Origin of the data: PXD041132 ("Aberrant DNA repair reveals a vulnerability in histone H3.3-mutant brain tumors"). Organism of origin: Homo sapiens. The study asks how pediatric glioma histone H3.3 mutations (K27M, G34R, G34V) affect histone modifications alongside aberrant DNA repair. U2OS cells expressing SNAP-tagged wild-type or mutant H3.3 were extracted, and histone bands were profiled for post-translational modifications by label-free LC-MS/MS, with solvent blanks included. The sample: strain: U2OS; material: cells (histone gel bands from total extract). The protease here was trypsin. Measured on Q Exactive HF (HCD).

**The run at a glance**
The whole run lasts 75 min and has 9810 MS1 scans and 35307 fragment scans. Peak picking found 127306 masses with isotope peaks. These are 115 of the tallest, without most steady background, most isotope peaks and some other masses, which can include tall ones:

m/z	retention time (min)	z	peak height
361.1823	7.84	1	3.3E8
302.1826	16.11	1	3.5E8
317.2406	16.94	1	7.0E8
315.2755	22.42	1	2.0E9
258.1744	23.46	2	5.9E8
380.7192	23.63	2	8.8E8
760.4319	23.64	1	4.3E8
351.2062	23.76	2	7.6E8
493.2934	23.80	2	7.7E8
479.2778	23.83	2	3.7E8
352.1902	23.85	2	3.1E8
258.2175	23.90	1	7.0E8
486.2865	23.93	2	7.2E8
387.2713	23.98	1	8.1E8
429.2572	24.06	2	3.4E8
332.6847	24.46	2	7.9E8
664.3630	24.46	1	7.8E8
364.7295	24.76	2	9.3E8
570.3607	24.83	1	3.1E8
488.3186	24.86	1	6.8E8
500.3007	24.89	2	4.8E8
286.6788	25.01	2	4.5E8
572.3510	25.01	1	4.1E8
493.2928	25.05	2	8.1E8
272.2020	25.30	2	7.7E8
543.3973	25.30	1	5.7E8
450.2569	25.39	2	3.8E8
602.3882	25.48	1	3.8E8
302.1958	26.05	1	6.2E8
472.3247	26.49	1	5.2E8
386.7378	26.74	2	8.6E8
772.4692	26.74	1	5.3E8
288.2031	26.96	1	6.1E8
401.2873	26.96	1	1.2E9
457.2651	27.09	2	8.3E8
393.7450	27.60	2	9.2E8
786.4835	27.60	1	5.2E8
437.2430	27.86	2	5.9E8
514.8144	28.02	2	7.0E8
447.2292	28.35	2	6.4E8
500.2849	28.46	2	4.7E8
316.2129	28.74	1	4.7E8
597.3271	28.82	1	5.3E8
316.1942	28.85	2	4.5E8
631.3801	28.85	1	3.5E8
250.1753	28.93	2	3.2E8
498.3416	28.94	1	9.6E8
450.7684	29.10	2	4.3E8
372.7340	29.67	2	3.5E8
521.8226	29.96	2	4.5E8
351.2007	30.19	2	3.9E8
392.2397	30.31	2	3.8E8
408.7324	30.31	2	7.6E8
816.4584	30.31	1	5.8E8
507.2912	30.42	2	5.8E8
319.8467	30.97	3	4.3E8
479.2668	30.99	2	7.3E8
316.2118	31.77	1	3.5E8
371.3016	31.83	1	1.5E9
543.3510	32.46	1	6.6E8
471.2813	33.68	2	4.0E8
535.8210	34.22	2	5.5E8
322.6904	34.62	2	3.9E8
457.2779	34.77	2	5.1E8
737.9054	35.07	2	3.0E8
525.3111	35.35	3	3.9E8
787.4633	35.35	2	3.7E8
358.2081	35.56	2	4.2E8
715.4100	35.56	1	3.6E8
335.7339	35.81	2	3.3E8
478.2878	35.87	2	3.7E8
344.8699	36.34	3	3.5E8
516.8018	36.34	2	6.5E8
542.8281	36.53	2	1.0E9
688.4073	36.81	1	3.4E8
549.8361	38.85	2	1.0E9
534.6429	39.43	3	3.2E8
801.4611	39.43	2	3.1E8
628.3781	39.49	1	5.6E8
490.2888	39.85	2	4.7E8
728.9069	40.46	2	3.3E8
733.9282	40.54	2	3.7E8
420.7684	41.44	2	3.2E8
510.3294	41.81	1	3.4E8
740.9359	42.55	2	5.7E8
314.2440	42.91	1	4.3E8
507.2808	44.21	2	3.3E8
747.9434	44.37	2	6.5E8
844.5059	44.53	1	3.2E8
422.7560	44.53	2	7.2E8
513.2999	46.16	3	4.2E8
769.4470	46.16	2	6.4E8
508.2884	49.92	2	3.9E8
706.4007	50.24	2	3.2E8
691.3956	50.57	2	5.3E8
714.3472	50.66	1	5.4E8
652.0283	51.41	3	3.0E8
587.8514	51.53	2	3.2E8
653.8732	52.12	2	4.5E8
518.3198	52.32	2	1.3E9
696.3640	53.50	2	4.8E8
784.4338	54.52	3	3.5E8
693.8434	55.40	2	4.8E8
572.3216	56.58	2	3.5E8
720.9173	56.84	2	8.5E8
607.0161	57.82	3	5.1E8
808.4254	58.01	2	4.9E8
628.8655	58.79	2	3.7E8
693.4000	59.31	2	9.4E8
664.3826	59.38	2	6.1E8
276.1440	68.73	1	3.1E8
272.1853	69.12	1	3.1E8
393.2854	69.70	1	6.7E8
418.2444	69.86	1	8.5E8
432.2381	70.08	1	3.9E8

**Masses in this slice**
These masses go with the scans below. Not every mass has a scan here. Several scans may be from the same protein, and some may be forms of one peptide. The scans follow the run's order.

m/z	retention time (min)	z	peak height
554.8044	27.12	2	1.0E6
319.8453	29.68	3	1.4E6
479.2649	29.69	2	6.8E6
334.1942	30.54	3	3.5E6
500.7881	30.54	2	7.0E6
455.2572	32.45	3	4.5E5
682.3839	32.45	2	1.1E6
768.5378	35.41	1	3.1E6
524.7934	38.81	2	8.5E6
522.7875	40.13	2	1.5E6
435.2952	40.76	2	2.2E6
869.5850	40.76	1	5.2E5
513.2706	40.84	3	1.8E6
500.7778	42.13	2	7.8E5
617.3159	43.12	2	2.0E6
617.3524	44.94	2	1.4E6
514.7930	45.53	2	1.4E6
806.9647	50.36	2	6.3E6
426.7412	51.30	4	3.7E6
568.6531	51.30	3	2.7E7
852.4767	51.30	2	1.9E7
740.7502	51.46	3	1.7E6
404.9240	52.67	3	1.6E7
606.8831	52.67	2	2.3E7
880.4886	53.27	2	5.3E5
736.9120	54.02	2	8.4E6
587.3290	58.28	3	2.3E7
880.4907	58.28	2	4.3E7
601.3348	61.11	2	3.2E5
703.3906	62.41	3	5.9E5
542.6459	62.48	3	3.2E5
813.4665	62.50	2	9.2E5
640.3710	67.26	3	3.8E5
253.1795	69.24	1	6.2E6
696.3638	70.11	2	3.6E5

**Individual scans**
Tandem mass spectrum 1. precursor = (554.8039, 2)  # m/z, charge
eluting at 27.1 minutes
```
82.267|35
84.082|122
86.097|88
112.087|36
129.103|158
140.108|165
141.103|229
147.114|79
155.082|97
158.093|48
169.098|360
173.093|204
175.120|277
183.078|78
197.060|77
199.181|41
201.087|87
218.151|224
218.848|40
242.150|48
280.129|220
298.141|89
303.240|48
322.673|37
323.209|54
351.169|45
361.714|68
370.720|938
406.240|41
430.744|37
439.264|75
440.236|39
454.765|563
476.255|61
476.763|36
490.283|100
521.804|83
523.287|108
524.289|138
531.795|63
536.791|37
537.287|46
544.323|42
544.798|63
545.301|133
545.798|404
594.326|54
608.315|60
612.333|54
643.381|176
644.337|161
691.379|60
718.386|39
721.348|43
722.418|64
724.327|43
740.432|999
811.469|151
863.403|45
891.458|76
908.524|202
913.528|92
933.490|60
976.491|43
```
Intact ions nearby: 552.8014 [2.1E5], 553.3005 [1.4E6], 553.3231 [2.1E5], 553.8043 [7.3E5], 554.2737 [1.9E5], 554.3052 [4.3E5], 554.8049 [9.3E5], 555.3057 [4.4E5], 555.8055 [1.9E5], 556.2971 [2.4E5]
Fragment assignments:
147.11,y1
218.15,y2
643.38,y6
740.43,y7
370.72,y7^2+
811.47,y8
406.24,y8^2+
908.52,y9
454.77,y9^2+
490.28,y10^2+
201.09,b2
298.14,b3
691.38,b7
891.46,b9
129.10,y1-H2O
722.42,y7-H2O
361.71,y7-H2O^2+
183.08,b2-H2O
280.13,b3-H2O
351.17,b4-H2O
173.09,a2
545.80,precursor-H2O^2+
141.10,internal-AP-CO
169.10,internal-AP
323.21,internal-PPK
523.29,internal-PPKAE
594.33,internal-PPKAEA
84.08,immonium K-NH3
Peptide candidates:
1. EAPAPPKAEAK [very strong, 99%]
Protein: Large ribosomal subunit protein uL23 (RPL23A, P62750)

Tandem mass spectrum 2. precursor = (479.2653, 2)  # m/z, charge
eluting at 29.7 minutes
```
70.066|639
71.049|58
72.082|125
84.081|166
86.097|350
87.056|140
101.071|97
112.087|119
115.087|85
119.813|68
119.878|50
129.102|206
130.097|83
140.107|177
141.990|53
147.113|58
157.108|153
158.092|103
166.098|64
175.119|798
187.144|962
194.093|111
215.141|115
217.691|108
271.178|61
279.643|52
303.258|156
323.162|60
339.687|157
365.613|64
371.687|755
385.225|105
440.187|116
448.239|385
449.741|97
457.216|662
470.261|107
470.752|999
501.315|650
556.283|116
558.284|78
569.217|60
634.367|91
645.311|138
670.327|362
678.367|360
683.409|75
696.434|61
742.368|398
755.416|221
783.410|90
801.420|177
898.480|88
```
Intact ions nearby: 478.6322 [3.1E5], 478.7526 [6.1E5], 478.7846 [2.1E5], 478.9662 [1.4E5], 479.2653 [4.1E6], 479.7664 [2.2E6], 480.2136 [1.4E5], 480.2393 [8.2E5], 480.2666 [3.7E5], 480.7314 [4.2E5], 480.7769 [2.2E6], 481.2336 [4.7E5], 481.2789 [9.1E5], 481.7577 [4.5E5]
Fragment assignments:
175.12,y1
501.32,y4
801.42,y8
457.22,b5
556.28,b6
670.33,b7
783.41,b8
157.11,y1-H2O
158.09,y1-NH3
271.18,y2-NH3
440.19,b5-NH3
755.42,a8
470.26,precursor-H2O^2+
470.75,precursor-NH3^2+
72.08,immonium V
86.10,immonium L/I
87.06,immonium N
112.09,immonium R-NH3
Peptide candidates:
1. RGGADVNIR [very strong, 98%]
Protein: U1 small nuclear ribonucleoprotein 70 kDa (SNRNP70, P08621)

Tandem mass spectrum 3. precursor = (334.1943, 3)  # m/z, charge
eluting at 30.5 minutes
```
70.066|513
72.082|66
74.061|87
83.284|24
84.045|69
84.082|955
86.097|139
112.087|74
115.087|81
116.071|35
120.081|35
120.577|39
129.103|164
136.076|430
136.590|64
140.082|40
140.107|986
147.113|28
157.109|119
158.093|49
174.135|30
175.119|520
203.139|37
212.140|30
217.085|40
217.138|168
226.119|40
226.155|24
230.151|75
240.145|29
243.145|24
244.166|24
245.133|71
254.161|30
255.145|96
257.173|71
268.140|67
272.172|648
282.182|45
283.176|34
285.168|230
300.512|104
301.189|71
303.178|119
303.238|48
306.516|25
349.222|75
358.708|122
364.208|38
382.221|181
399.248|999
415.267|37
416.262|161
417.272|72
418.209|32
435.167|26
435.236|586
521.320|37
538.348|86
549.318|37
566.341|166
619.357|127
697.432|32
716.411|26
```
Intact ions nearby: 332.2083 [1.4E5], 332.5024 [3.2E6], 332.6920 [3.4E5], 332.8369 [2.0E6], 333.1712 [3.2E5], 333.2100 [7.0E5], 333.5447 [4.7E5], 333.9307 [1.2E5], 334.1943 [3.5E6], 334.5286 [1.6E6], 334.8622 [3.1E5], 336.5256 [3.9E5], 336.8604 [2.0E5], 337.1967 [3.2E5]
Fragment assignments:
175.12,y1
272.17,y2
136.59,y2^2+
435.24,y3
619.36,y4
716.41,y5
358.71,y5^2+
285.17,b2
382.22,b3
566.34,b4
157.11,y1-H2O
158.09,y1-NH3
254.16,y2-H2O
255.15,y2-NH3
418.21,y3-NH3
268.14,b2-NH3
364.21,b3-H2O
549.32,b4-NH3
257.17,a2
538.35,a4
226.12,internal-QP
282.18,internal-PK(prop)
70.07,immonium P
84.05,immonium Q-NH3
112.09,immonium R-NH3
136.08,immonium Y
Peptide candidates:
1. RQPK(prop)YPR [strong, 90%]
Protein: Large ribosomal subunit protein uL23 (RPL23A, P62750)

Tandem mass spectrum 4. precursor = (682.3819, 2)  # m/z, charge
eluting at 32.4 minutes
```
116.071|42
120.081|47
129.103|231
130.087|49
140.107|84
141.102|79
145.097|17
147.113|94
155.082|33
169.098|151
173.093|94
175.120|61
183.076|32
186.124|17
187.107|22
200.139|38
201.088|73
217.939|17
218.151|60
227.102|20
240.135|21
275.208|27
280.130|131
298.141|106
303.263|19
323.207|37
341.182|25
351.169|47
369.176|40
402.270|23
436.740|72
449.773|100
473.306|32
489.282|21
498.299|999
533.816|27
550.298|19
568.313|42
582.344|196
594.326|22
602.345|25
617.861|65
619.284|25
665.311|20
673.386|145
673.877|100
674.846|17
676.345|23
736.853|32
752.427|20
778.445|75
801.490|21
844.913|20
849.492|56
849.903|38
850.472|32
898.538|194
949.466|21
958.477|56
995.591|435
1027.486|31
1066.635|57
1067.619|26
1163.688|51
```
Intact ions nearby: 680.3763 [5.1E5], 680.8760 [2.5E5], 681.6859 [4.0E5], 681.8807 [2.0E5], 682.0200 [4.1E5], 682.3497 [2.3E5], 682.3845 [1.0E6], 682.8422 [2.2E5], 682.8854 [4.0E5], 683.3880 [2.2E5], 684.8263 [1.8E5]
Relative to scan 1, the neutral mass is about 255.16 Da heavier. Shared peaks include that scan's b2, b3, y1 and y2. Shifted by that mass, divided by the ion's charge: scan 1's y6 to 898.54 (y8 here), y7 to 995.59 (y9 here), y7^2+ to 498.30 (y9^2+ here), y8 to 1066.64 (y10 here), y8^2+ to 533.82 (y10^2+ here).
Fragment assignments:
147.11,y1
218.15,y2
402.27,y3
473.31,y4
602.35,y5
673.39,y6
801.49,y7
898.54,y8
449.77,y8^2+
995.59,y9
498.30,y9^2+
1066.64,y10
533.82,y10^2+
1163.69,y11
582.34,y11^2+
617.86,y12^2+
201.09,b2
298.14,b3
369.18,b4
129.10,y1-H2O
130.09,y1-NH3
200.14,y2-H2O
183.08,b2-H2O
280.13,b3-H2O
351.17,b4-H2O
173.09,a2
341.18,a4
673.88,precursor-NH3^2+
141.10,internal-AP-CO
169.10,internal-AP
240.14,internal-APA
323.21,internal-PPK
594.33,internal-PPKAEA
Peptide candidates:
1. EAPAPPKAEAK(prop)AK [strong, 90%]
Protein: Large ribosomal subunit protein uL23 (RPL23A, P62750)

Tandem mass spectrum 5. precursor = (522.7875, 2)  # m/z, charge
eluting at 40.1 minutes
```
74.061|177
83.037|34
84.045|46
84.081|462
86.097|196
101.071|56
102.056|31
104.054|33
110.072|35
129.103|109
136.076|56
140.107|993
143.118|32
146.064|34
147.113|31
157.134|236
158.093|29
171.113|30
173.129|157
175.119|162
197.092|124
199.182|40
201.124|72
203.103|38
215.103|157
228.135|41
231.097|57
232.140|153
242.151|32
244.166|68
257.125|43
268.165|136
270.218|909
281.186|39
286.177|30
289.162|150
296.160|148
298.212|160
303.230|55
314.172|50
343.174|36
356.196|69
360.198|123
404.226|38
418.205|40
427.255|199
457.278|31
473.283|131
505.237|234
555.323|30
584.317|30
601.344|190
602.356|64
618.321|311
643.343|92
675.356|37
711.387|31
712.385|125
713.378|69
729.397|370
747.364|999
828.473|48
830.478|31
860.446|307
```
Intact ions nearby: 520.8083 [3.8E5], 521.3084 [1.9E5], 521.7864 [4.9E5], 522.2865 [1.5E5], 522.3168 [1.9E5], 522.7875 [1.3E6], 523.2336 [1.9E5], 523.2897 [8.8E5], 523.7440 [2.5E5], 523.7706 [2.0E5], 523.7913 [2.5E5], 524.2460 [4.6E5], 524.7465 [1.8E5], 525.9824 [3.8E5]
Fragment assignments:
175.12,y1
289.16,y2
418.21,y3
505.24,y4
618.32,y5
747.36,y6
860.45,y7
298.21,b2
427.26,b3
158.09,y1-NH3
281.19,b2-NH3
157.13,a1
270.22,a2
173.13,internal-LS-CO
201.12,internal-LS
84.05,immonium E-H2O
86.10,immonium L/I
102.06,immonium E
Peptide candidates:
1. K(prop)LELSENR [strong, 85%]
Protein: Acidic leucine-rich nuclear phosphoprotein 32 family member B (ANP32B, Q92688)

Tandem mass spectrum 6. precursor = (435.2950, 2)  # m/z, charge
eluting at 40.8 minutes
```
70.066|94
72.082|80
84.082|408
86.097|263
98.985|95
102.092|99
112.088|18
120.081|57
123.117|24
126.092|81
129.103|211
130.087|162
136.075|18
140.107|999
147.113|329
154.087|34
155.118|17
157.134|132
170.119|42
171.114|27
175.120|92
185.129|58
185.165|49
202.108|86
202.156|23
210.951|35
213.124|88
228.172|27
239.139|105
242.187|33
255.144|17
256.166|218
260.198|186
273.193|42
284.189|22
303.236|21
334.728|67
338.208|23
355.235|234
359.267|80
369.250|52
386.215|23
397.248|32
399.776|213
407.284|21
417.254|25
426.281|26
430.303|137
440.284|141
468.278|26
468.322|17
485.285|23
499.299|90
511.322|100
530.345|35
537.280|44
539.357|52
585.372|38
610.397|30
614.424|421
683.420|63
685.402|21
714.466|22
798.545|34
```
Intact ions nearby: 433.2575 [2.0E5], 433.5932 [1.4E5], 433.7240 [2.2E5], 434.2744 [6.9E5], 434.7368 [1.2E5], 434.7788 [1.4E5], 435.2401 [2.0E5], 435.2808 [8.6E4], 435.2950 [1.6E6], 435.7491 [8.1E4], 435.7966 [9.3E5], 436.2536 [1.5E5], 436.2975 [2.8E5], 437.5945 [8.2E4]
Fragment assignments:
147.11,y1
260.20,y2
359.27,y3
430.30,y4
614.42,y5
798.55,y6
399.78,y6^2+
256.17,b2
440.28,b3
511.32,b4
610.40,b5
129.10,y1-H2O
130.09,y1-NH3
242.19,y2-H2O
239.14,b2-NH3
228.17,a2
355.24,internal-K(prop)AV
468.32,internal-K(prop)AVL
539.36,internal-K(prop)K(prop)AV
72.08,immonium V
84.08,immonium K-NH3
86.10,immonium L/I
Peptide candidates:
1. AK(prop)K(prop)AVLK [strong, 90%]
Protein: Large ribosomal subunit protein uL23 (RPL23A, P62750) (or a close relative)

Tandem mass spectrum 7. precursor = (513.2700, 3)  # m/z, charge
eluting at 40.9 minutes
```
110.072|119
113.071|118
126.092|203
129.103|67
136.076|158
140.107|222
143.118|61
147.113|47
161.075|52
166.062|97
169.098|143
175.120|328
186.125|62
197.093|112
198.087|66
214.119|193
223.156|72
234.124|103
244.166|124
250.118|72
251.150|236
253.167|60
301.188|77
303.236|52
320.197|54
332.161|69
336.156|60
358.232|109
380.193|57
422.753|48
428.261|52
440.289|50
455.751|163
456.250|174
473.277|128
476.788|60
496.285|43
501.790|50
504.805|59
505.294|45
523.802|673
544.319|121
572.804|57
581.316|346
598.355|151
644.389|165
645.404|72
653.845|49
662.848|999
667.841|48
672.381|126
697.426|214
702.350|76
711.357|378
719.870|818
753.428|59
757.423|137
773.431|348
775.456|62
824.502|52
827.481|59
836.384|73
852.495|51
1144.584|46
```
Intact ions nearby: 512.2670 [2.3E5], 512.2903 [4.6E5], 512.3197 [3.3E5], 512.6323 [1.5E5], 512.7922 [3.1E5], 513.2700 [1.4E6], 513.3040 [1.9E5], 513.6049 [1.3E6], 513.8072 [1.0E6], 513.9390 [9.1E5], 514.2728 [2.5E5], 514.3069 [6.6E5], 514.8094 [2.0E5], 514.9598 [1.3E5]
Fragment assignments:
175.12,y1
358.23,y5^2+
422.75,y6^2+
473.28,y7^2+
523.80,y8^2+
581.32,y9^2+
662.85,y10^2+
719.87,y11^2+
214.12,b2
827.48,y6-NH3
572.80,y9-NH3^2+
653.85,y10-H2O^2+
711.36,y11-NH3^2+
197.09,b2-NH3
186.13,a2
136.08,immonium Y
Peptide candidates:
1. VNYDTTESK(prop)LRR [strong, 85%]
Protein: U1 small nuclear ribonucleoprotein 70 kDa (SNRNP70, P08621)

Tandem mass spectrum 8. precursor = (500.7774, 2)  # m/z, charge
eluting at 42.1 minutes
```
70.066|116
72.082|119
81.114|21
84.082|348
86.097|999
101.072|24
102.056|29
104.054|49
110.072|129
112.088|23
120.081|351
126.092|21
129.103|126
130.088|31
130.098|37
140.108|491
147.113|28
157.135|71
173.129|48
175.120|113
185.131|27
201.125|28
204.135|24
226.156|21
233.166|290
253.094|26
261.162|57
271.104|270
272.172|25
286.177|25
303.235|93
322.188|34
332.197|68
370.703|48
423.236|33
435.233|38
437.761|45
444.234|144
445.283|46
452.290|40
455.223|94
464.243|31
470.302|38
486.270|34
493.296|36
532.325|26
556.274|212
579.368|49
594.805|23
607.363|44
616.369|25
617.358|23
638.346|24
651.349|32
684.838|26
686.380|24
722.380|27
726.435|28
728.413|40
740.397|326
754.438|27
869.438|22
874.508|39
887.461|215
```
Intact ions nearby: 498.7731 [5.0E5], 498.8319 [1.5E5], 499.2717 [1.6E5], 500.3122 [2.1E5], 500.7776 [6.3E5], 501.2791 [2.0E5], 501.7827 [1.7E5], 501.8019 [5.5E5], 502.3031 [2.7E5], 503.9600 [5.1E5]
Fragment assignments:
271.10,y2
455.22,y3
556.27,y4
740.40,y5
370.70,y5^2+
887.46,y6
444.23,y6^2+
261.16,b2
445.28,b3
253.09,y2-H2O
722.38,y5-H2O
869.44,y6-H2O
435.23,y6-H2O^2+
233.17,a2
286.18,internal-K(prop)T
322.19,internal-K(prop)H
332.20,internal-FK(prop)
423.24,internal-TK(prop)H
452.29,internal-K(prop)TK(prop)-H2O
470.30,internal-K(prop)TK(prop)
607.36,internal-K(prop)TK(prop)H
86.10,immonium L/I
110.07,immonium H
120.08,immonium F
Peptide candidates:
1. IFK(prop)TK(prop)HD [strong, 90%]
Protein: Dehydrogenase/reductase SDR family member 7 (DHRS7, Q9Y394)

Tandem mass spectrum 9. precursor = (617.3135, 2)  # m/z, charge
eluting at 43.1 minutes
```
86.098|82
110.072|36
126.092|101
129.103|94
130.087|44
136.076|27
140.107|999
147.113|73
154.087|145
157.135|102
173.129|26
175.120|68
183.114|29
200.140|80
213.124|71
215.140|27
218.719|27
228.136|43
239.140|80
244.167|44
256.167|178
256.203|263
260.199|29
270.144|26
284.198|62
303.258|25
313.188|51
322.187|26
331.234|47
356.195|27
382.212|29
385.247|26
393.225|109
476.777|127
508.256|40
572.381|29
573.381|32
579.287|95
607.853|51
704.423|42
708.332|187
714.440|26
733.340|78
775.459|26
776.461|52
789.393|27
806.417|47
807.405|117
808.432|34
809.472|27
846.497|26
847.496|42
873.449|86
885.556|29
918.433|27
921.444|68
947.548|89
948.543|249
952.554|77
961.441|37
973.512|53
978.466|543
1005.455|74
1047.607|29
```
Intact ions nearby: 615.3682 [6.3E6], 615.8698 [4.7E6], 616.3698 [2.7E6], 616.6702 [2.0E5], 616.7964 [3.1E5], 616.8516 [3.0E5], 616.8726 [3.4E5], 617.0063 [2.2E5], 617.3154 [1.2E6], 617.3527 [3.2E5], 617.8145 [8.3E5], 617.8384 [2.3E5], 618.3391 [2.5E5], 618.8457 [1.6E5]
Fragment assignments:
175.12,y1
322.19,y2
393.23,y3
508.26,y4
579.29,y5
708.33,y6
807.41,y7
921.44,y8
978.47,y9
256.17,b2
313.19,b3
789.39,y7-H2O
961.44,y9-NH3
239.14,b2-NH3
356.20,internal-K(prop)GN
Peptide candidates:
1. AK(prop)GNVEADAFR [strong, 90%]
Protein: F-box only protein 22 (FBXO22, Q8NEZ5)

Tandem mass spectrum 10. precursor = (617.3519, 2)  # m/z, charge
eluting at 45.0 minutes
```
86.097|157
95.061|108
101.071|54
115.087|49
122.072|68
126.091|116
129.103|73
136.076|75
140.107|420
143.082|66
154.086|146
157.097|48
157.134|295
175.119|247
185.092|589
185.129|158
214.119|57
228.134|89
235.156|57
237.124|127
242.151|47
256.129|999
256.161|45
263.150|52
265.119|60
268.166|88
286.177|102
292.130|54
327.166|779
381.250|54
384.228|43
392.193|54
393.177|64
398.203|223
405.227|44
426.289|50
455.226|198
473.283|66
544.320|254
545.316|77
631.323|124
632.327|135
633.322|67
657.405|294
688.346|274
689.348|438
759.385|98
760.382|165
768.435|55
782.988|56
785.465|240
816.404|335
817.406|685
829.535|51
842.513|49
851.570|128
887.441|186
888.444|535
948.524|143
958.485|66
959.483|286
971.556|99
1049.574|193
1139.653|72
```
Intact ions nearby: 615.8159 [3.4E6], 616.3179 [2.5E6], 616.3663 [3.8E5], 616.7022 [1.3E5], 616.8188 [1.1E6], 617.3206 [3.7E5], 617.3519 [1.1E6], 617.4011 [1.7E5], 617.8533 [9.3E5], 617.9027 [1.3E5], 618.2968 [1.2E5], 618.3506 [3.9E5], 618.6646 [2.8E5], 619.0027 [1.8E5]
Fragment assignments:
175.12,y1
473.28,y3
544.32,y4
657.41,y5
785.47,y6
948.52,y7
1049.57,y8
185.13,b2
286.18,b3
768.44,y6-NH3
268.17,b3-H2O
157.13,a2
393.18,internal-TYQ
86.10,immonium L/I
101.07,immonium Q
136.08,immonium Y
Peptide candidates:
1. AITYQIAK(prop)NR [strong, 90%]
Protein: Something about silencing protein 10 (UTP3, Q9NQZ2)

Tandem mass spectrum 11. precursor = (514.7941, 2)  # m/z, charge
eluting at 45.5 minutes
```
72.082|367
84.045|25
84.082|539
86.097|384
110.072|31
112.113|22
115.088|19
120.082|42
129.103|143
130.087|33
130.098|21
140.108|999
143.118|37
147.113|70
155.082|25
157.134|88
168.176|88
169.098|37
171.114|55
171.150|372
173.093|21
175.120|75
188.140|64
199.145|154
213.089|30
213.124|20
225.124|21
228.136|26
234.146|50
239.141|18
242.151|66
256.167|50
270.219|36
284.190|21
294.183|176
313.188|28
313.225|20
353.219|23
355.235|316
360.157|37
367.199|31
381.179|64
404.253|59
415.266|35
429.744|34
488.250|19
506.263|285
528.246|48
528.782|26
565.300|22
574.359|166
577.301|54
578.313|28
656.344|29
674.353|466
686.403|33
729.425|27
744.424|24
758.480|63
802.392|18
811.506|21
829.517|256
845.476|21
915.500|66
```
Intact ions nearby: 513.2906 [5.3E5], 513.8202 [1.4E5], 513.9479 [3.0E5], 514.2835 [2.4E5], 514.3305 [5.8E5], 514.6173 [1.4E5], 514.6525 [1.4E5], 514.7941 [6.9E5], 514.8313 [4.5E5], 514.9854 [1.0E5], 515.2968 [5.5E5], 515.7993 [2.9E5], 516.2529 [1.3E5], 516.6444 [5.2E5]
Fragment assignments:
147.11,y1
294.18,y2
506.26,y4
577.30,y5
674.35,y6
429.74,y7^2+
915.50,y8
171.11,b2
355.24,b3
129.10,y1-H2O
130.09,y1-NH3
488.25,y4-H2O
656.34,y6-H2O
143.12,a2
353.22,internal-K(prop)PA
360.16,internal-PDF
381.18,internal-PAPD
528.25,internal-PAPDF
84.08,immonium K-NH3
86.10,immonium L/I
120.08,immonium F
Peptide candidates:
1. IGK(prop)PAPDFK [strong, 90%]
Protein: Peroxiredoxin-2 (PRDX2, P32119)

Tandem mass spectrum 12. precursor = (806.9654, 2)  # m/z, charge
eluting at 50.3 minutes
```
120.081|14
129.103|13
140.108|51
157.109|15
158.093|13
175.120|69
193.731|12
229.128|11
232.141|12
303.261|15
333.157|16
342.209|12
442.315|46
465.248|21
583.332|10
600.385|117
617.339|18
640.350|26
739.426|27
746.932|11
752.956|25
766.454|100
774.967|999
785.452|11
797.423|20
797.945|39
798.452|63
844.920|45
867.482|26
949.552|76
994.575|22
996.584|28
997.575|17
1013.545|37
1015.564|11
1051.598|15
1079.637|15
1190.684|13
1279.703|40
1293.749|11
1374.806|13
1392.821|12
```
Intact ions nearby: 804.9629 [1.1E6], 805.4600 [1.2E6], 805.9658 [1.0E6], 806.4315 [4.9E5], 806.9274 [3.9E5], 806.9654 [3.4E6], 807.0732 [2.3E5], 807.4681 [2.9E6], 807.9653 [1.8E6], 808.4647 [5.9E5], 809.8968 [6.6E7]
Fragment assignments:
175.12,y1
600.39,y5
996.58,y8
617.34,b5
1013.55,b8
157.11,y1-H2O
158.09,y1-NH3
229.13,y2-NH3
342.21,y3-NH3
1293.75,y11-CH4SO
1392.82,y12-CH4SO
949.55,b8-CH4SO
1190.68,b10-CH4SO
1374.81,b12-CH4SO
774.97,precursor-CH4SO^2+
797.95,precursor-H2O^2+
798.45,precursor-NH3^2+
Peptide candidates:
1. RVTIM(ox)PK(prop)DIQLAR [weak, 40%]
Protein: Histone H3.1 (H3C1, P68431) (or a close relative), if the peptide is right

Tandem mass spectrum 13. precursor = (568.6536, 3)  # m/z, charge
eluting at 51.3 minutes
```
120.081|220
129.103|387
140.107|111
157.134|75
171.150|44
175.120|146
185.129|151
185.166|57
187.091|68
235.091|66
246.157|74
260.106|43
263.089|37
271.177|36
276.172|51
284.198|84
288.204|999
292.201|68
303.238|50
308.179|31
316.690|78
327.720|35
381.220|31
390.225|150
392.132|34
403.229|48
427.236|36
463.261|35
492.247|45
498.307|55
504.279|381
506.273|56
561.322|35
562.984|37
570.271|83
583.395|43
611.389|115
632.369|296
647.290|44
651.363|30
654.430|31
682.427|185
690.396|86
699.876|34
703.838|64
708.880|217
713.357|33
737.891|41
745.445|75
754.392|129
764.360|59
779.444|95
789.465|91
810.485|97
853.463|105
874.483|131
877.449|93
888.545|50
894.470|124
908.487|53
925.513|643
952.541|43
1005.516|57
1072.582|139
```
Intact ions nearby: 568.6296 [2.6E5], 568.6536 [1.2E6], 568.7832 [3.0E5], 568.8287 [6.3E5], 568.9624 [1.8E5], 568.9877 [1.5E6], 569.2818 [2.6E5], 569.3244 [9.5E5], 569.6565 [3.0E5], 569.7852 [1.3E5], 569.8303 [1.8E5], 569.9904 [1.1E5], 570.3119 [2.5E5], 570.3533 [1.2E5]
Fragment assignments:
175.12,y1
288.20,y2
403.23,y3
504.28,y4
632.37,y5
316.69,y5^2+
779.44,y6
390.23,y6^2+
894.47,y7
498.31,b4
611.39,b5
682.43,b6
810.49,b7
925.51,b8
463.26,b8^2+
1072.58,b9
651.36,b11^2+
708.88,b12^2+
271.18,y2-NH3
308.18,y5-NH3^2+
381.22,y6-H2O^2+
877.45,y7-NH3
737.89,y12-NH3^2+
908.49,b8-NH3
699.88,b12-H2O^2+
185.17,a2
583.40,a5
654.43,a6
562.98,precursor-NH3^3+
157.13,internal-IA-CO
185.13,internal-IA
276.17,internal-FK
492.25,internal-DFKT
120.08,immonium F
Peptide candidates:
1. LVREIAQDFKTDLR [very strong, 99%]
Protein: Histone H3.1 (H3C1, P68431) (or a close relative)

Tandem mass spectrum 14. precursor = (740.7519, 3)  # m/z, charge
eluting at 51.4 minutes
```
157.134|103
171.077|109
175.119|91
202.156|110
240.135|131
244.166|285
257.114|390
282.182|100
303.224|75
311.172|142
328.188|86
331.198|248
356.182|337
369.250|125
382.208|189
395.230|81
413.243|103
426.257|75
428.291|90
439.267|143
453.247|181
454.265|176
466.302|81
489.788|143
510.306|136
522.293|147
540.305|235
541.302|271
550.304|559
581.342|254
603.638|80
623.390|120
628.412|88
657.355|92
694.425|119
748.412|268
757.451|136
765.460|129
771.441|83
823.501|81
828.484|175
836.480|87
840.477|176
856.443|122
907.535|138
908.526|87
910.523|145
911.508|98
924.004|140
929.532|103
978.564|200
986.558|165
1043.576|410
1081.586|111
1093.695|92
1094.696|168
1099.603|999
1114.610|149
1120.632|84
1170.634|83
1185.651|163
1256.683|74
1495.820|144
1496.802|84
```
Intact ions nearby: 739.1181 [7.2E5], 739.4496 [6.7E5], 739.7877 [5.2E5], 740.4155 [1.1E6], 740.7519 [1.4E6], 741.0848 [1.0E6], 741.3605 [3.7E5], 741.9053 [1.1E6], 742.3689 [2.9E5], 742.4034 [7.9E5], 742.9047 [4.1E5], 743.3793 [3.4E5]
Fragment assignments:
907.54,y8
454.27,y8^2+
978.56,y9
489.79,y9^2+
540.31,y10^2+
1495.82,b16
244.17,a3
Peptide candidates:
1. TAVTSLLSPTPATALAVRYASK isolated at M+2 [very weak, 25%]
2. RSQRMVITAPPVTNQPVTPK [very weak, 5%]
Different peptides fit this precursor.
Protein: Large ribosomal subunit protein bL27m (MRPL27, Q9P0M9), if the peptide is right

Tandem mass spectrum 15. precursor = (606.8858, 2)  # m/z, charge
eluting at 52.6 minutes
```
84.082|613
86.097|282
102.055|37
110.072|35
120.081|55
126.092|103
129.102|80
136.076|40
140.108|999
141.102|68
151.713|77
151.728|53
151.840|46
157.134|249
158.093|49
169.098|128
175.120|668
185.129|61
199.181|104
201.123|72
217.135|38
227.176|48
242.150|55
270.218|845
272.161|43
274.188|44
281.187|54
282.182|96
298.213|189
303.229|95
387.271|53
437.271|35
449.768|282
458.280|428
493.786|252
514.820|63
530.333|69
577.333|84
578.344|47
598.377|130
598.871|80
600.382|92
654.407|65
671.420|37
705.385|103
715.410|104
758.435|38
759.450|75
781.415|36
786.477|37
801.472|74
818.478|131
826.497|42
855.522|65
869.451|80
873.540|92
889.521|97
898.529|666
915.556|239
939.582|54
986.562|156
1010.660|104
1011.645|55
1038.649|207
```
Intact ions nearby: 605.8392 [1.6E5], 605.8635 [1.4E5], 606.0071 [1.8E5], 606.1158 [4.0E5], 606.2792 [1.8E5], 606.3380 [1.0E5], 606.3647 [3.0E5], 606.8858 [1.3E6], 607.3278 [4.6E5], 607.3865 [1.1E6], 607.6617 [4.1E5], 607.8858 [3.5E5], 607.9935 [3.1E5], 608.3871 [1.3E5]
Fragment assignments:
175.12,y1
274.19,y2
387.27,y3
915.56,y7
458.28,y7^2+
514.82,y8^2+
298.21,b2
826.50,b6
939.58,b7
1038.65,b8
158.09,y1-NH3
654.41,y5-NH3
801.47,y6-NH3
898.53,y7-NH3
449.77,y7-NH3^2+
281.19,b2-NH3
157.13,a1
270.22,a2
1010.66,a8
598.38,precursor-NH3^2+
86.10,immonium L/I
120.08,immonium F
Peptide candidates:
1. K(prop)LPFQRLVR [strong, 85%]
Protein: Histone H3.1 (H3C1, P68431) (or a close relative)

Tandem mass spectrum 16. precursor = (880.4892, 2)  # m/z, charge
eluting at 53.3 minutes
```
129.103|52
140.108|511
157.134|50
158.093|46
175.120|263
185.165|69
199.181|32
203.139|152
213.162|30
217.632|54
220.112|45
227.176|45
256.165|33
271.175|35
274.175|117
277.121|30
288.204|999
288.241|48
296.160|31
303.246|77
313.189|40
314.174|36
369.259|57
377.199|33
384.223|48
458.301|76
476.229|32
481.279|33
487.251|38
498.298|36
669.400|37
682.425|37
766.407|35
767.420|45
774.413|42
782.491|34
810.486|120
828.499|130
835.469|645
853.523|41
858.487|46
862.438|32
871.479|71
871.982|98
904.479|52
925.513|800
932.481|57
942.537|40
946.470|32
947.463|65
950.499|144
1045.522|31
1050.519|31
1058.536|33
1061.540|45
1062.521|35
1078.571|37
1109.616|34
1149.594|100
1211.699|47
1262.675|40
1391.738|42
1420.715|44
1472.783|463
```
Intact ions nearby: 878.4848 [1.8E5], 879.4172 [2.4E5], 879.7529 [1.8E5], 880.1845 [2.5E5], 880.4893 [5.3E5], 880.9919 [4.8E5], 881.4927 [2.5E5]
Relative to scan 13, this peptide measures about 56.02 Da heavier. Recurring here: scan 13's b4, b6, b7, b8, y1 and y2. Shifted by that mass: that scan's y6 to 835.47, y7 to 950.50.
Fragment assignments:
175.12,y1
288.20,y2
835.47,y6
950.50,y7
1078.57,y8
1149.59,y9
1262.68,y10
1391.74,y11
774.41,y12^2+
213.16,b2
369.26,b3
498.30,b4
682.43,b6
810.49,b7
925.51,b8
1472.78,b12
158.09,y1-NH3
271.18,y2-NH3
487.25,y4-NH3
932.48,y7-H2O
1061.54,y8-NH3
481.28,b4-NH3
185.17,a2
782.49,a7
871.48,precursor-H2O^2+
871.98,precursor-NH3^2+
296.16,internal-EIA-H2O
313.19,internal-IAQ
314.17,internal-EIA
Peptide candidates:
1. LVREIAQDFK(prop)TDLR [strong, 90%]
Protein: Histone H3.1 (H3C1, P68431) (or a close relative)

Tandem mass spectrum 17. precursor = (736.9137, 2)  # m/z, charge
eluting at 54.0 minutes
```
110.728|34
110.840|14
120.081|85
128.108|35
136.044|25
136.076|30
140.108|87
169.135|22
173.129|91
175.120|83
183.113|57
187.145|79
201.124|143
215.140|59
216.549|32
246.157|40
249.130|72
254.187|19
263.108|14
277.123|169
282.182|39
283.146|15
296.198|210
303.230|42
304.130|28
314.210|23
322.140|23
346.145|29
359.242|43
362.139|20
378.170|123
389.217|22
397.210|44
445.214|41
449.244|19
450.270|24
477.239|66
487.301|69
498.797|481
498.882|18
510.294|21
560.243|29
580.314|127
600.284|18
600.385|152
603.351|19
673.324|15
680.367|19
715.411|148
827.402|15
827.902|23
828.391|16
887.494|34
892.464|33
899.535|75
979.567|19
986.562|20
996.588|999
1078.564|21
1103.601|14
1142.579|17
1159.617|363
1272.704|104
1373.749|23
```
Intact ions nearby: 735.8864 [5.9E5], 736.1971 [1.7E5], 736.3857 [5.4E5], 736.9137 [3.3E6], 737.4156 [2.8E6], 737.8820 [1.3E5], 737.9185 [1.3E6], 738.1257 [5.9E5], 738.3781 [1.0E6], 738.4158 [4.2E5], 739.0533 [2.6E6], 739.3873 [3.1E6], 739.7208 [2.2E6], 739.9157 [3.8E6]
Fragment assignments:
175.12,y1
246.16,y2
359.24,y3
487.30,y4
600.39,y5
715.41,y6
1159.62,y9
580.31,y9^2+
1272.70,y10
1373.75,y11
201.12,b2
314.21,b3
183.11,b2-H2O
296.20,b3-H2O
173.13,a2
445.21,internal-M(ox)PK(lac)
560.24,internal-M(ox)PK(lac)D
Peptide candidates:
1. VTIM(ox)PK(lac)DIQLAR [moderate, 75%]
Protein: Histone H3.1 (H3C1, P68431) (or a close relative), if the peptide is right

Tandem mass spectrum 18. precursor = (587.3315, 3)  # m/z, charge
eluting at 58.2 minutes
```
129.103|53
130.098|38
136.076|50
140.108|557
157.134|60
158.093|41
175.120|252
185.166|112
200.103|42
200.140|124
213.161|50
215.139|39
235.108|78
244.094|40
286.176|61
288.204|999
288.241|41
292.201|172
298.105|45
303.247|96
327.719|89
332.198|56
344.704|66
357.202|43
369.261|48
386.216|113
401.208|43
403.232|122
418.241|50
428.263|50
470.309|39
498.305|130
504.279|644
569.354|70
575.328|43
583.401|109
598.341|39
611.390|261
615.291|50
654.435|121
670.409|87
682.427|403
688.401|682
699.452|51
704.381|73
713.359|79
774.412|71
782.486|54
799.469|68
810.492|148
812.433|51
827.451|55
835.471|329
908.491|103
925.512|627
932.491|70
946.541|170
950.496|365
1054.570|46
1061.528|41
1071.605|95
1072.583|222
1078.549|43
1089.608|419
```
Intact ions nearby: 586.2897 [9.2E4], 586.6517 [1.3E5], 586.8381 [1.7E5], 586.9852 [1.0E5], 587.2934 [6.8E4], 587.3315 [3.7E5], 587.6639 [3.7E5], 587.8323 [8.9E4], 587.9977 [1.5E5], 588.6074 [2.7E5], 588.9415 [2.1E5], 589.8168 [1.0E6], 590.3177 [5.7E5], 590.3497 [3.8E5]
The same neutral mass as scan 16, in a different charge state, but 5 min later. Recurring here: that scan's b7, b8, y1, y2, y6, y7, y8 and y12^2+.
Fragment assignments:
175.12,y1
288.20,y2
403.23,y3
504.28,y4
688.40,y5
344.70,y5^2+
835.47,y6
418.24,y6^2+
950.50,y7
1078.55,y8
774.41,y12^2+
213.16,b2
369.26,b3
498.31,b4
611.39,b5
682.43,b6
810.49,b7
925.51,b8
1072.58,b9
158.09,y1-NH3
932.49,y7-H2O
1061.53,y8-NH3
908.49,b8-NH3
1054.57,b9-H2O
185.17,a2
470.31,a4
654.44,a6
782.49,a7
200.10,internal-AQ
244.09,internal-QD
286.18,internal-K(prop)T
332.20,internal-FK(prop)
Peptide candidates:
1. LVREIAQDFK(prop)TDLR [strong, 90%]
Protein: Histone H3.1 (H3C1, P68431) (or a close relative)

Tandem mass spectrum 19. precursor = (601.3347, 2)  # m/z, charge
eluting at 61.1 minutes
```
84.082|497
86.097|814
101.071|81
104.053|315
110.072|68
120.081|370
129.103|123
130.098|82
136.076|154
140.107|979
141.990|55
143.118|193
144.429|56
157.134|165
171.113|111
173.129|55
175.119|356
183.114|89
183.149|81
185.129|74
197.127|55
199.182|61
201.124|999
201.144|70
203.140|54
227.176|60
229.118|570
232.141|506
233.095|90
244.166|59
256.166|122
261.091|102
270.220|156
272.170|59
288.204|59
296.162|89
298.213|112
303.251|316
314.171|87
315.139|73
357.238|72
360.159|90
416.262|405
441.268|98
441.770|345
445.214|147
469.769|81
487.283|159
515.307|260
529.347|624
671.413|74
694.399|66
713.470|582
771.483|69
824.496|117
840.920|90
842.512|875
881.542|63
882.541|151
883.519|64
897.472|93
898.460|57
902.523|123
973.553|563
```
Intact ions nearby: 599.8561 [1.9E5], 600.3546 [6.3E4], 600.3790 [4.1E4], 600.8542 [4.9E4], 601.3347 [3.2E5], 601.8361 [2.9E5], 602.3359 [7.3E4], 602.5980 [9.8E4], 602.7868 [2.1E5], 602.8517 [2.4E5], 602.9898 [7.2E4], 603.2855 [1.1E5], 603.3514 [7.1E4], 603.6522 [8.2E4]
Fragment assignments:
175.12,y1
232.14,y2
416.26,y3
529.35,y4
713.47,y5
357.24,y5^2+
842.51,y6
973.55,y7
487.28,y7^2+
229.12,b2
360.16,b3
824.50,y6-H2O
201.12,a2
233.10,internal-ME-CO
261.09,internal-ME
270.22,internal-K(prop)L-CO
296.16,internal-EK(prop)-H2O
298.21,internal-K(prop)L
314.17,internal-EK(prop)
445.21,internal-MEK(prop)
86.10,immonium L/I
104.05,immonium M
Peptide candidates:
1. DLMEK(prop)LK(prop)GR [strong, 90%]
Protein: Nicastrin (NCSTN, Q92542)

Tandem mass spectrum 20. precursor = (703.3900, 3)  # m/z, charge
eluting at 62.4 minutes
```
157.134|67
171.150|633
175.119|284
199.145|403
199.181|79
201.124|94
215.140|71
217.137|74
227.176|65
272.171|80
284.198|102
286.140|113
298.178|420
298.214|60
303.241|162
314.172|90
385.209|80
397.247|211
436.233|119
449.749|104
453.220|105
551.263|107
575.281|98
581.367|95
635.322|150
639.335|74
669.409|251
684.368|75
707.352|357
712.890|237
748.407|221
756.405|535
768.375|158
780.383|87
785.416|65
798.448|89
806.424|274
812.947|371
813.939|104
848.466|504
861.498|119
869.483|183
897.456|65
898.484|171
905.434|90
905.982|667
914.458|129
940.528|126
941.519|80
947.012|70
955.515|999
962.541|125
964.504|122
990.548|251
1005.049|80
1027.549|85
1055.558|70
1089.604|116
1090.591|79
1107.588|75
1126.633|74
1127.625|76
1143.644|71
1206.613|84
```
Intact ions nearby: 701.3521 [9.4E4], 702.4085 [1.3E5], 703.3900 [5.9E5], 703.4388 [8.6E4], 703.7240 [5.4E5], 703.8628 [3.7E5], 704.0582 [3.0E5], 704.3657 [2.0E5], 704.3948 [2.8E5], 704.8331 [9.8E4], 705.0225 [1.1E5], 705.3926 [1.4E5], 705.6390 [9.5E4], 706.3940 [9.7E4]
Fragment assignments:
175.12,y1
785.42,y6
449.75,y7^2+
712.89,y12^2+
756.41,y13^2+
812.95,y14^2+
848.47,y15^2+
905.98,y16^2+
955.52,y17^2+
1005.05,y18^2+
199.15,b2
298.21,b3
639.34,y4-H2O
768.38,y6-NH3
171.15,a2
201.12,internal-LS
286.14,internal-VDA
314.17,internal-VVD
385.21,internal-VVDA
Peptide candidates:
1. VVVDALSGLK(prop)GDLAGRYYR [moderate, 80%]
Protein: Creatine kinase U-type, mitochondrial (CKMT1A, P12532), if the peptide is right

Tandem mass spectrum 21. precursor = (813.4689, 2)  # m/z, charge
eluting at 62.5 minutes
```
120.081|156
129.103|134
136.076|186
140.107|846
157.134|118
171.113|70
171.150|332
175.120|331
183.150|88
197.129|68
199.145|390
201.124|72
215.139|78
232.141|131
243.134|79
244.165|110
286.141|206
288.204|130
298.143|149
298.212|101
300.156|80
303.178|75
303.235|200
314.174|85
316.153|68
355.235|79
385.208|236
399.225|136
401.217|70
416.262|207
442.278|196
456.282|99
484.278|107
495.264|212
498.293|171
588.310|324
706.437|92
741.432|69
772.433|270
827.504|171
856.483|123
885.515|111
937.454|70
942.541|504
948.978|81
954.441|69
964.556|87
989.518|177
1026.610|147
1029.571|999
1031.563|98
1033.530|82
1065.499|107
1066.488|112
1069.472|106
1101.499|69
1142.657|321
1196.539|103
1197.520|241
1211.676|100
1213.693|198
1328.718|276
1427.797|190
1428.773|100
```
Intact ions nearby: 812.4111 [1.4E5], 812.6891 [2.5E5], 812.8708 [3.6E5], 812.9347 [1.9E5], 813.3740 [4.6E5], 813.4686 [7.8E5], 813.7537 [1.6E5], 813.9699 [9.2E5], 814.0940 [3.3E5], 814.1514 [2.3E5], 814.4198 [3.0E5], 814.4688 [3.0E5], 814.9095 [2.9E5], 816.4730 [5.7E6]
Fragment assignments:
175.12,y1
232.14,y2
303.18,y3
416.26,y4
588.31,y6
772.43,y7
885.52,y8
942.54,y9
1029.57,y10
1142.66,y11
1213.69,y12
1328.72,y13
1427.80,y14
199.15,b2
298.21,b3
484.28,b5
171.15,a2
456.28,a5
171.11,internal-GL
201.12,internal-LS
286.14,internal-VDA
300.16,internal-DAL
314.17,internal-VVD
355.24,internal-GLK(prop)
385.21,internal-VVDA
399.23,internal-VDAL
Peptide candidates:
1. VVVDALSGLK(prop)GDLAGR [strong, 90%]
Protein: Creatine kinase U-type, mitochondrial (CKMT1A, P12532)

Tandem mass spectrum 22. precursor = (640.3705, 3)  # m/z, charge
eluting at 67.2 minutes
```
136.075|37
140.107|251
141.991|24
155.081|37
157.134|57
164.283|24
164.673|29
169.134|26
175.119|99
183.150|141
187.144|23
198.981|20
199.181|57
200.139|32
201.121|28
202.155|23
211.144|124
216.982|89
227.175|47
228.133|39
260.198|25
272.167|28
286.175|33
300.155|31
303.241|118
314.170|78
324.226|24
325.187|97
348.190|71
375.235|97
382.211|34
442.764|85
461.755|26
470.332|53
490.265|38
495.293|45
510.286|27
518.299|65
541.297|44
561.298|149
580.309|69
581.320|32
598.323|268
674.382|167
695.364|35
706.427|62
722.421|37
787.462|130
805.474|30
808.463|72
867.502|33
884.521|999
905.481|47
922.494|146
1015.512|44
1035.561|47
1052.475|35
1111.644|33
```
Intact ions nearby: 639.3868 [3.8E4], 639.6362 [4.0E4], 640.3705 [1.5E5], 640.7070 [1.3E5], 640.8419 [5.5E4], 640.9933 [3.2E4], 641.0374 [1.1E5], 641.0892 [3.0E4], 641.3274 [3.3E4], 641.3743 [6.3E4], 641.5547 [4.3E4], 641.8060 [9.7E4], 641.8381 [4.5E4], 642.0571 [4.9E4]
Fragment assignments:
175.12,y1
375.24,y3
490.27,y4
561.30,y5
674.38,y6
787.46,y7
884.52,y8
442.76,y8^2+
1111.64,y10
314.17,b2
541.30,b5
598.32,b6
695.36,b7
348.19,b7^2+
808.46,b8
922.49,b9
461.76,b9^2+
518.30,b10^2+
867.50,y8-NH3
580.31,b6-H2O
905.48,b9-NH3
706.43,b14-H2O^2+
157.13,a1
286.18,a2
155.08,internal-GP
183.15,internal-PL-CO
199.18,internal-LL-CO
200.14,internal-LN-CO
201.12,internal-VT
211.14,internal-PL
227.18,internal-LL
228.13,internal-LN
300.16,internal-LAD
324.23,internal-IPL
325.19,internal-PLN
382.21,internal-GPLN
Peptide candidates:
1. (prop)-KEGGLGPLNIPLLADVTR [moderate, 70%]
2. K(prop)EGGLGPLNIPLLADVTR [very weak, 20%]
Localization is not certain.
Protein: Peroxiredoxin-2 (PRDX2, P32119)

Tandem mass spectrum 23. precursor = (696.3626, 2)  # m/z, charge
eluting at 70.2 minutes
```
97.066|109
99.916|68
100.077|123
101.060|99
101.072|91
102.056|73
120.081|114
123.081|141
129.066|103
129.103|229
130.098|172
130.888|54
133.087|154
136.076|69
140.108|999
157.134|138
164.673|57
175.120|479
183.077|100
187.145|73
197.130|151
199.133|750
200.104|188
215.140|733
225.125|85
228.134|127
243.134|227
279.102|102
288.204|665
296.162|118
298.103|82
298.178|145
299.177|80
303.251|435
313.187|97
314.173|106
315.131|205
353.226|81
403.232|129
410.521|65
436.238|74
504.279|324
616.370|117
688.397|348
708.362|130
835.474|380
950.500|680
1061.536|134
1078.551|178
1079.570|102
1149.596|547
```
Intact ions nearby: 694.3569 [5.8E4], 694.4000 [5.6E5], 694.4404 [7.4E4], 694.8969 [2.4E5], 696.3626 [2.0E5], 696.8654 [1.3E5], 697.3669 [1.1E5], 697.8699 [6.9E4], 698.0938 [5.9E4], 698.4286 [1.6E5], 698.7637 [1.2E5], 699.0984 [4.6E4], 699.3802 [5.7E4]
Relative to scan 16, the neutral mass is about 368.25 Da lighter. Shared peaks include scan 16's y1, y2, y6, y7, y8 and y9. Moved by the same mass: that scan's b6 to 314.17 (b3 here).
Fragment assignments:
175.12,y1
288.20,y2
403.23,y3
504.28,y4
688.40,y5
835.47,y6
950.50,y7
1078.55,y8
1149.60,y9
243.13,b2
314.17,b3
1061.54,y8-NH3
225.13,b2-H2O
296.16,b3-H2O
102.06,a1
215.14,a2
200.10,internal-AQ
313.19,internal-IAQ
315.13,internal-AQD
101.07,immonium Q
120.08,immonium F
Peptide candidates:
1. EIAQDFK(prop)TDLR [strong, 90%]
Protein: Histone H3.1 (H3C1, P68431) (or a close relative)

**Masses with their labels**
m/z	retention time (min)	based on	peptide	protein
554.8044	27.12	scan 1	EAPAPPKAEAK	RPL23A
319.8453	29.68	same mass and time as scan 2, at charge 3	RGGADVNIR	SNRNP70
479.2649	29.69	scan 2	RGGADVNIR	SNRNP70
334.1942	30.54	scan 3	RQPK(prop)YPR	RPL23A
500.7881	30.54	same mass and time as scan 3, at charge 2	RQPK(prop)YPR	RPL23A
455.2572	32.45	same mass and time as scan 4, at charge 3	EAPAPPKAEAK(prop)AK	RPL23A
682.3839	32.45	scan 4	EAPAPPKAEAK(prop)AK	RPL23A
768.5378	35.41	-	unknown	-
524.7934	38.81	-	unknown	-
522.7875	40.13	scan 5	K(prop)LELSENR	ANP32B
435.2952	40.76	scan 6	AK(prop)K(prop)AVLK	RPL23A (or a close relative)
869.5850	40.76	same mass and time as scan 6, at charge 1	AK(prop)K(prop)AVLK	RPL23A (or a close relative)
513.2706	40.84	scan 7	VNYDTTESK(prop)LRR	SNRNP70
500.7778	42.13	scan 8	IFK(prop)TK(prop)HD	DHRS7
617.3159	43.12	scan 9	AK(prop)GNVEADAFR	FBXO22
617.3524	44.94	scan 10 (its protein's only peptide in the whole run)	AITYQIAK(prop)NR	UTP3 (rests on one peptide)
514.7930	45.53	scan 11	IGK(prop)PAPDFK	PRDX2
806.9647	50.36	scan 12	RVTIM(ox)PK(prop)DIQLAR (only a guess)	H3C1 (or a close relative), if the peptide is right
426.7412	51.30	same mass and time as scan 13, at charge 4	LVREIAQDFKTDLR	H3C1 (or a close relative)
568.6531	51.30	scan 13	LVREIAQDFKTDLR	H3C1 (or a close relative)
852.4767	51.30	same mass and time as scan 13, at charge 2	LVREIAQDFKTDLR	H3C1 (or a close relative)
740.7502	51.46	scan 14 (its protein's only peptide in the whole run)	TAVTSLLSPTPATALAVRYASK isolated at M+2 (only a guess)	MRPL27, if the peptide is right (rests on one peptide)
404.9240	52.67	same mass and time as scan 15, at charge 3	K(prop)LPFQRLVR	H3C1 (or a close relative)
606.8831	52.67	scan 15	K(prop)LPFQRLVR	H3C1 (or a close relative)
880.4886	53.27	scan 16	LVREIAQDFK(prop)TDLR	H3C1 (or a close relative)
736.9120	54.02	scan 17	VTIM(ox)PK(lac)DIQLAR (uncertain)	H3C1 (or a close relative), if the peptide is right
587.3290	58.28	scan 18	LVREIAQDFK(prop)TDLR	H3C1 (or a close relative)
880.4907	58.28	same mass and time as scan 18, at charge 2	LVREIAQDFK(prop)TDLR	H3C1 (or a close relative)
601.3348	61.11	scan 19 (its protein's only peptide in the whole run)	DLMEK(prop)LK(prop)GR	NCSTN (rests on one peptide)
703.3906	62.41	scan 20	VVVDALSGLK(prop)GDLAGRYYR (uncertain)	CKMT1A, if the peptide is right
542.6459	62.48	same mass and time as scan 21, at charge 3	VVVDALSGLK(prop)GDLAGR	CKMT1A
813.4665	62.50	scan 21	VVVDALSGLK(prop)GDLAGR	CKMT1A
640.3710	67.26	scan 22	(prop)-KEGGLGPLNIPLLADVTR (site uncertain)	PRDX2
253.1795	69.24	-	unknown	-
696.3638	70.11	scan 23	EIAQDFK(prop)TDLR	H3C1 (or a close relative)

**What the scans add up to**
- Scans 1, 3, 4 and 6: 4 peptides of Large ribosomal subunit protein uL23 (RPL23A, P62750). These scans cover residues 8-20, 24-30 and 56-62 of its 156 residues. 1 of the peptides could also come from a close relative.
- Scans 2 and 7: 2 peptides of U1 small nuclear ribonucleoprotein 70 kDa (SNRNP70, P08621). These scans cover residues 110-121 and 201-209 of its 437 residues.
- Scans 11 and 22: 2 peptides of Peroxiredoxin-2 (PRDX2, P32119). These scans cover residues 8-16 and 92-109 of its 198 residues.
- Scans 13, 15, 16, 18 and 23: 3 peptides of Histone H3.1 (H3C1, P68431). These scans cover residues 65-84 of its 136 residues. Each could also come from a close relative. Scans 12 and 17 may belong here too.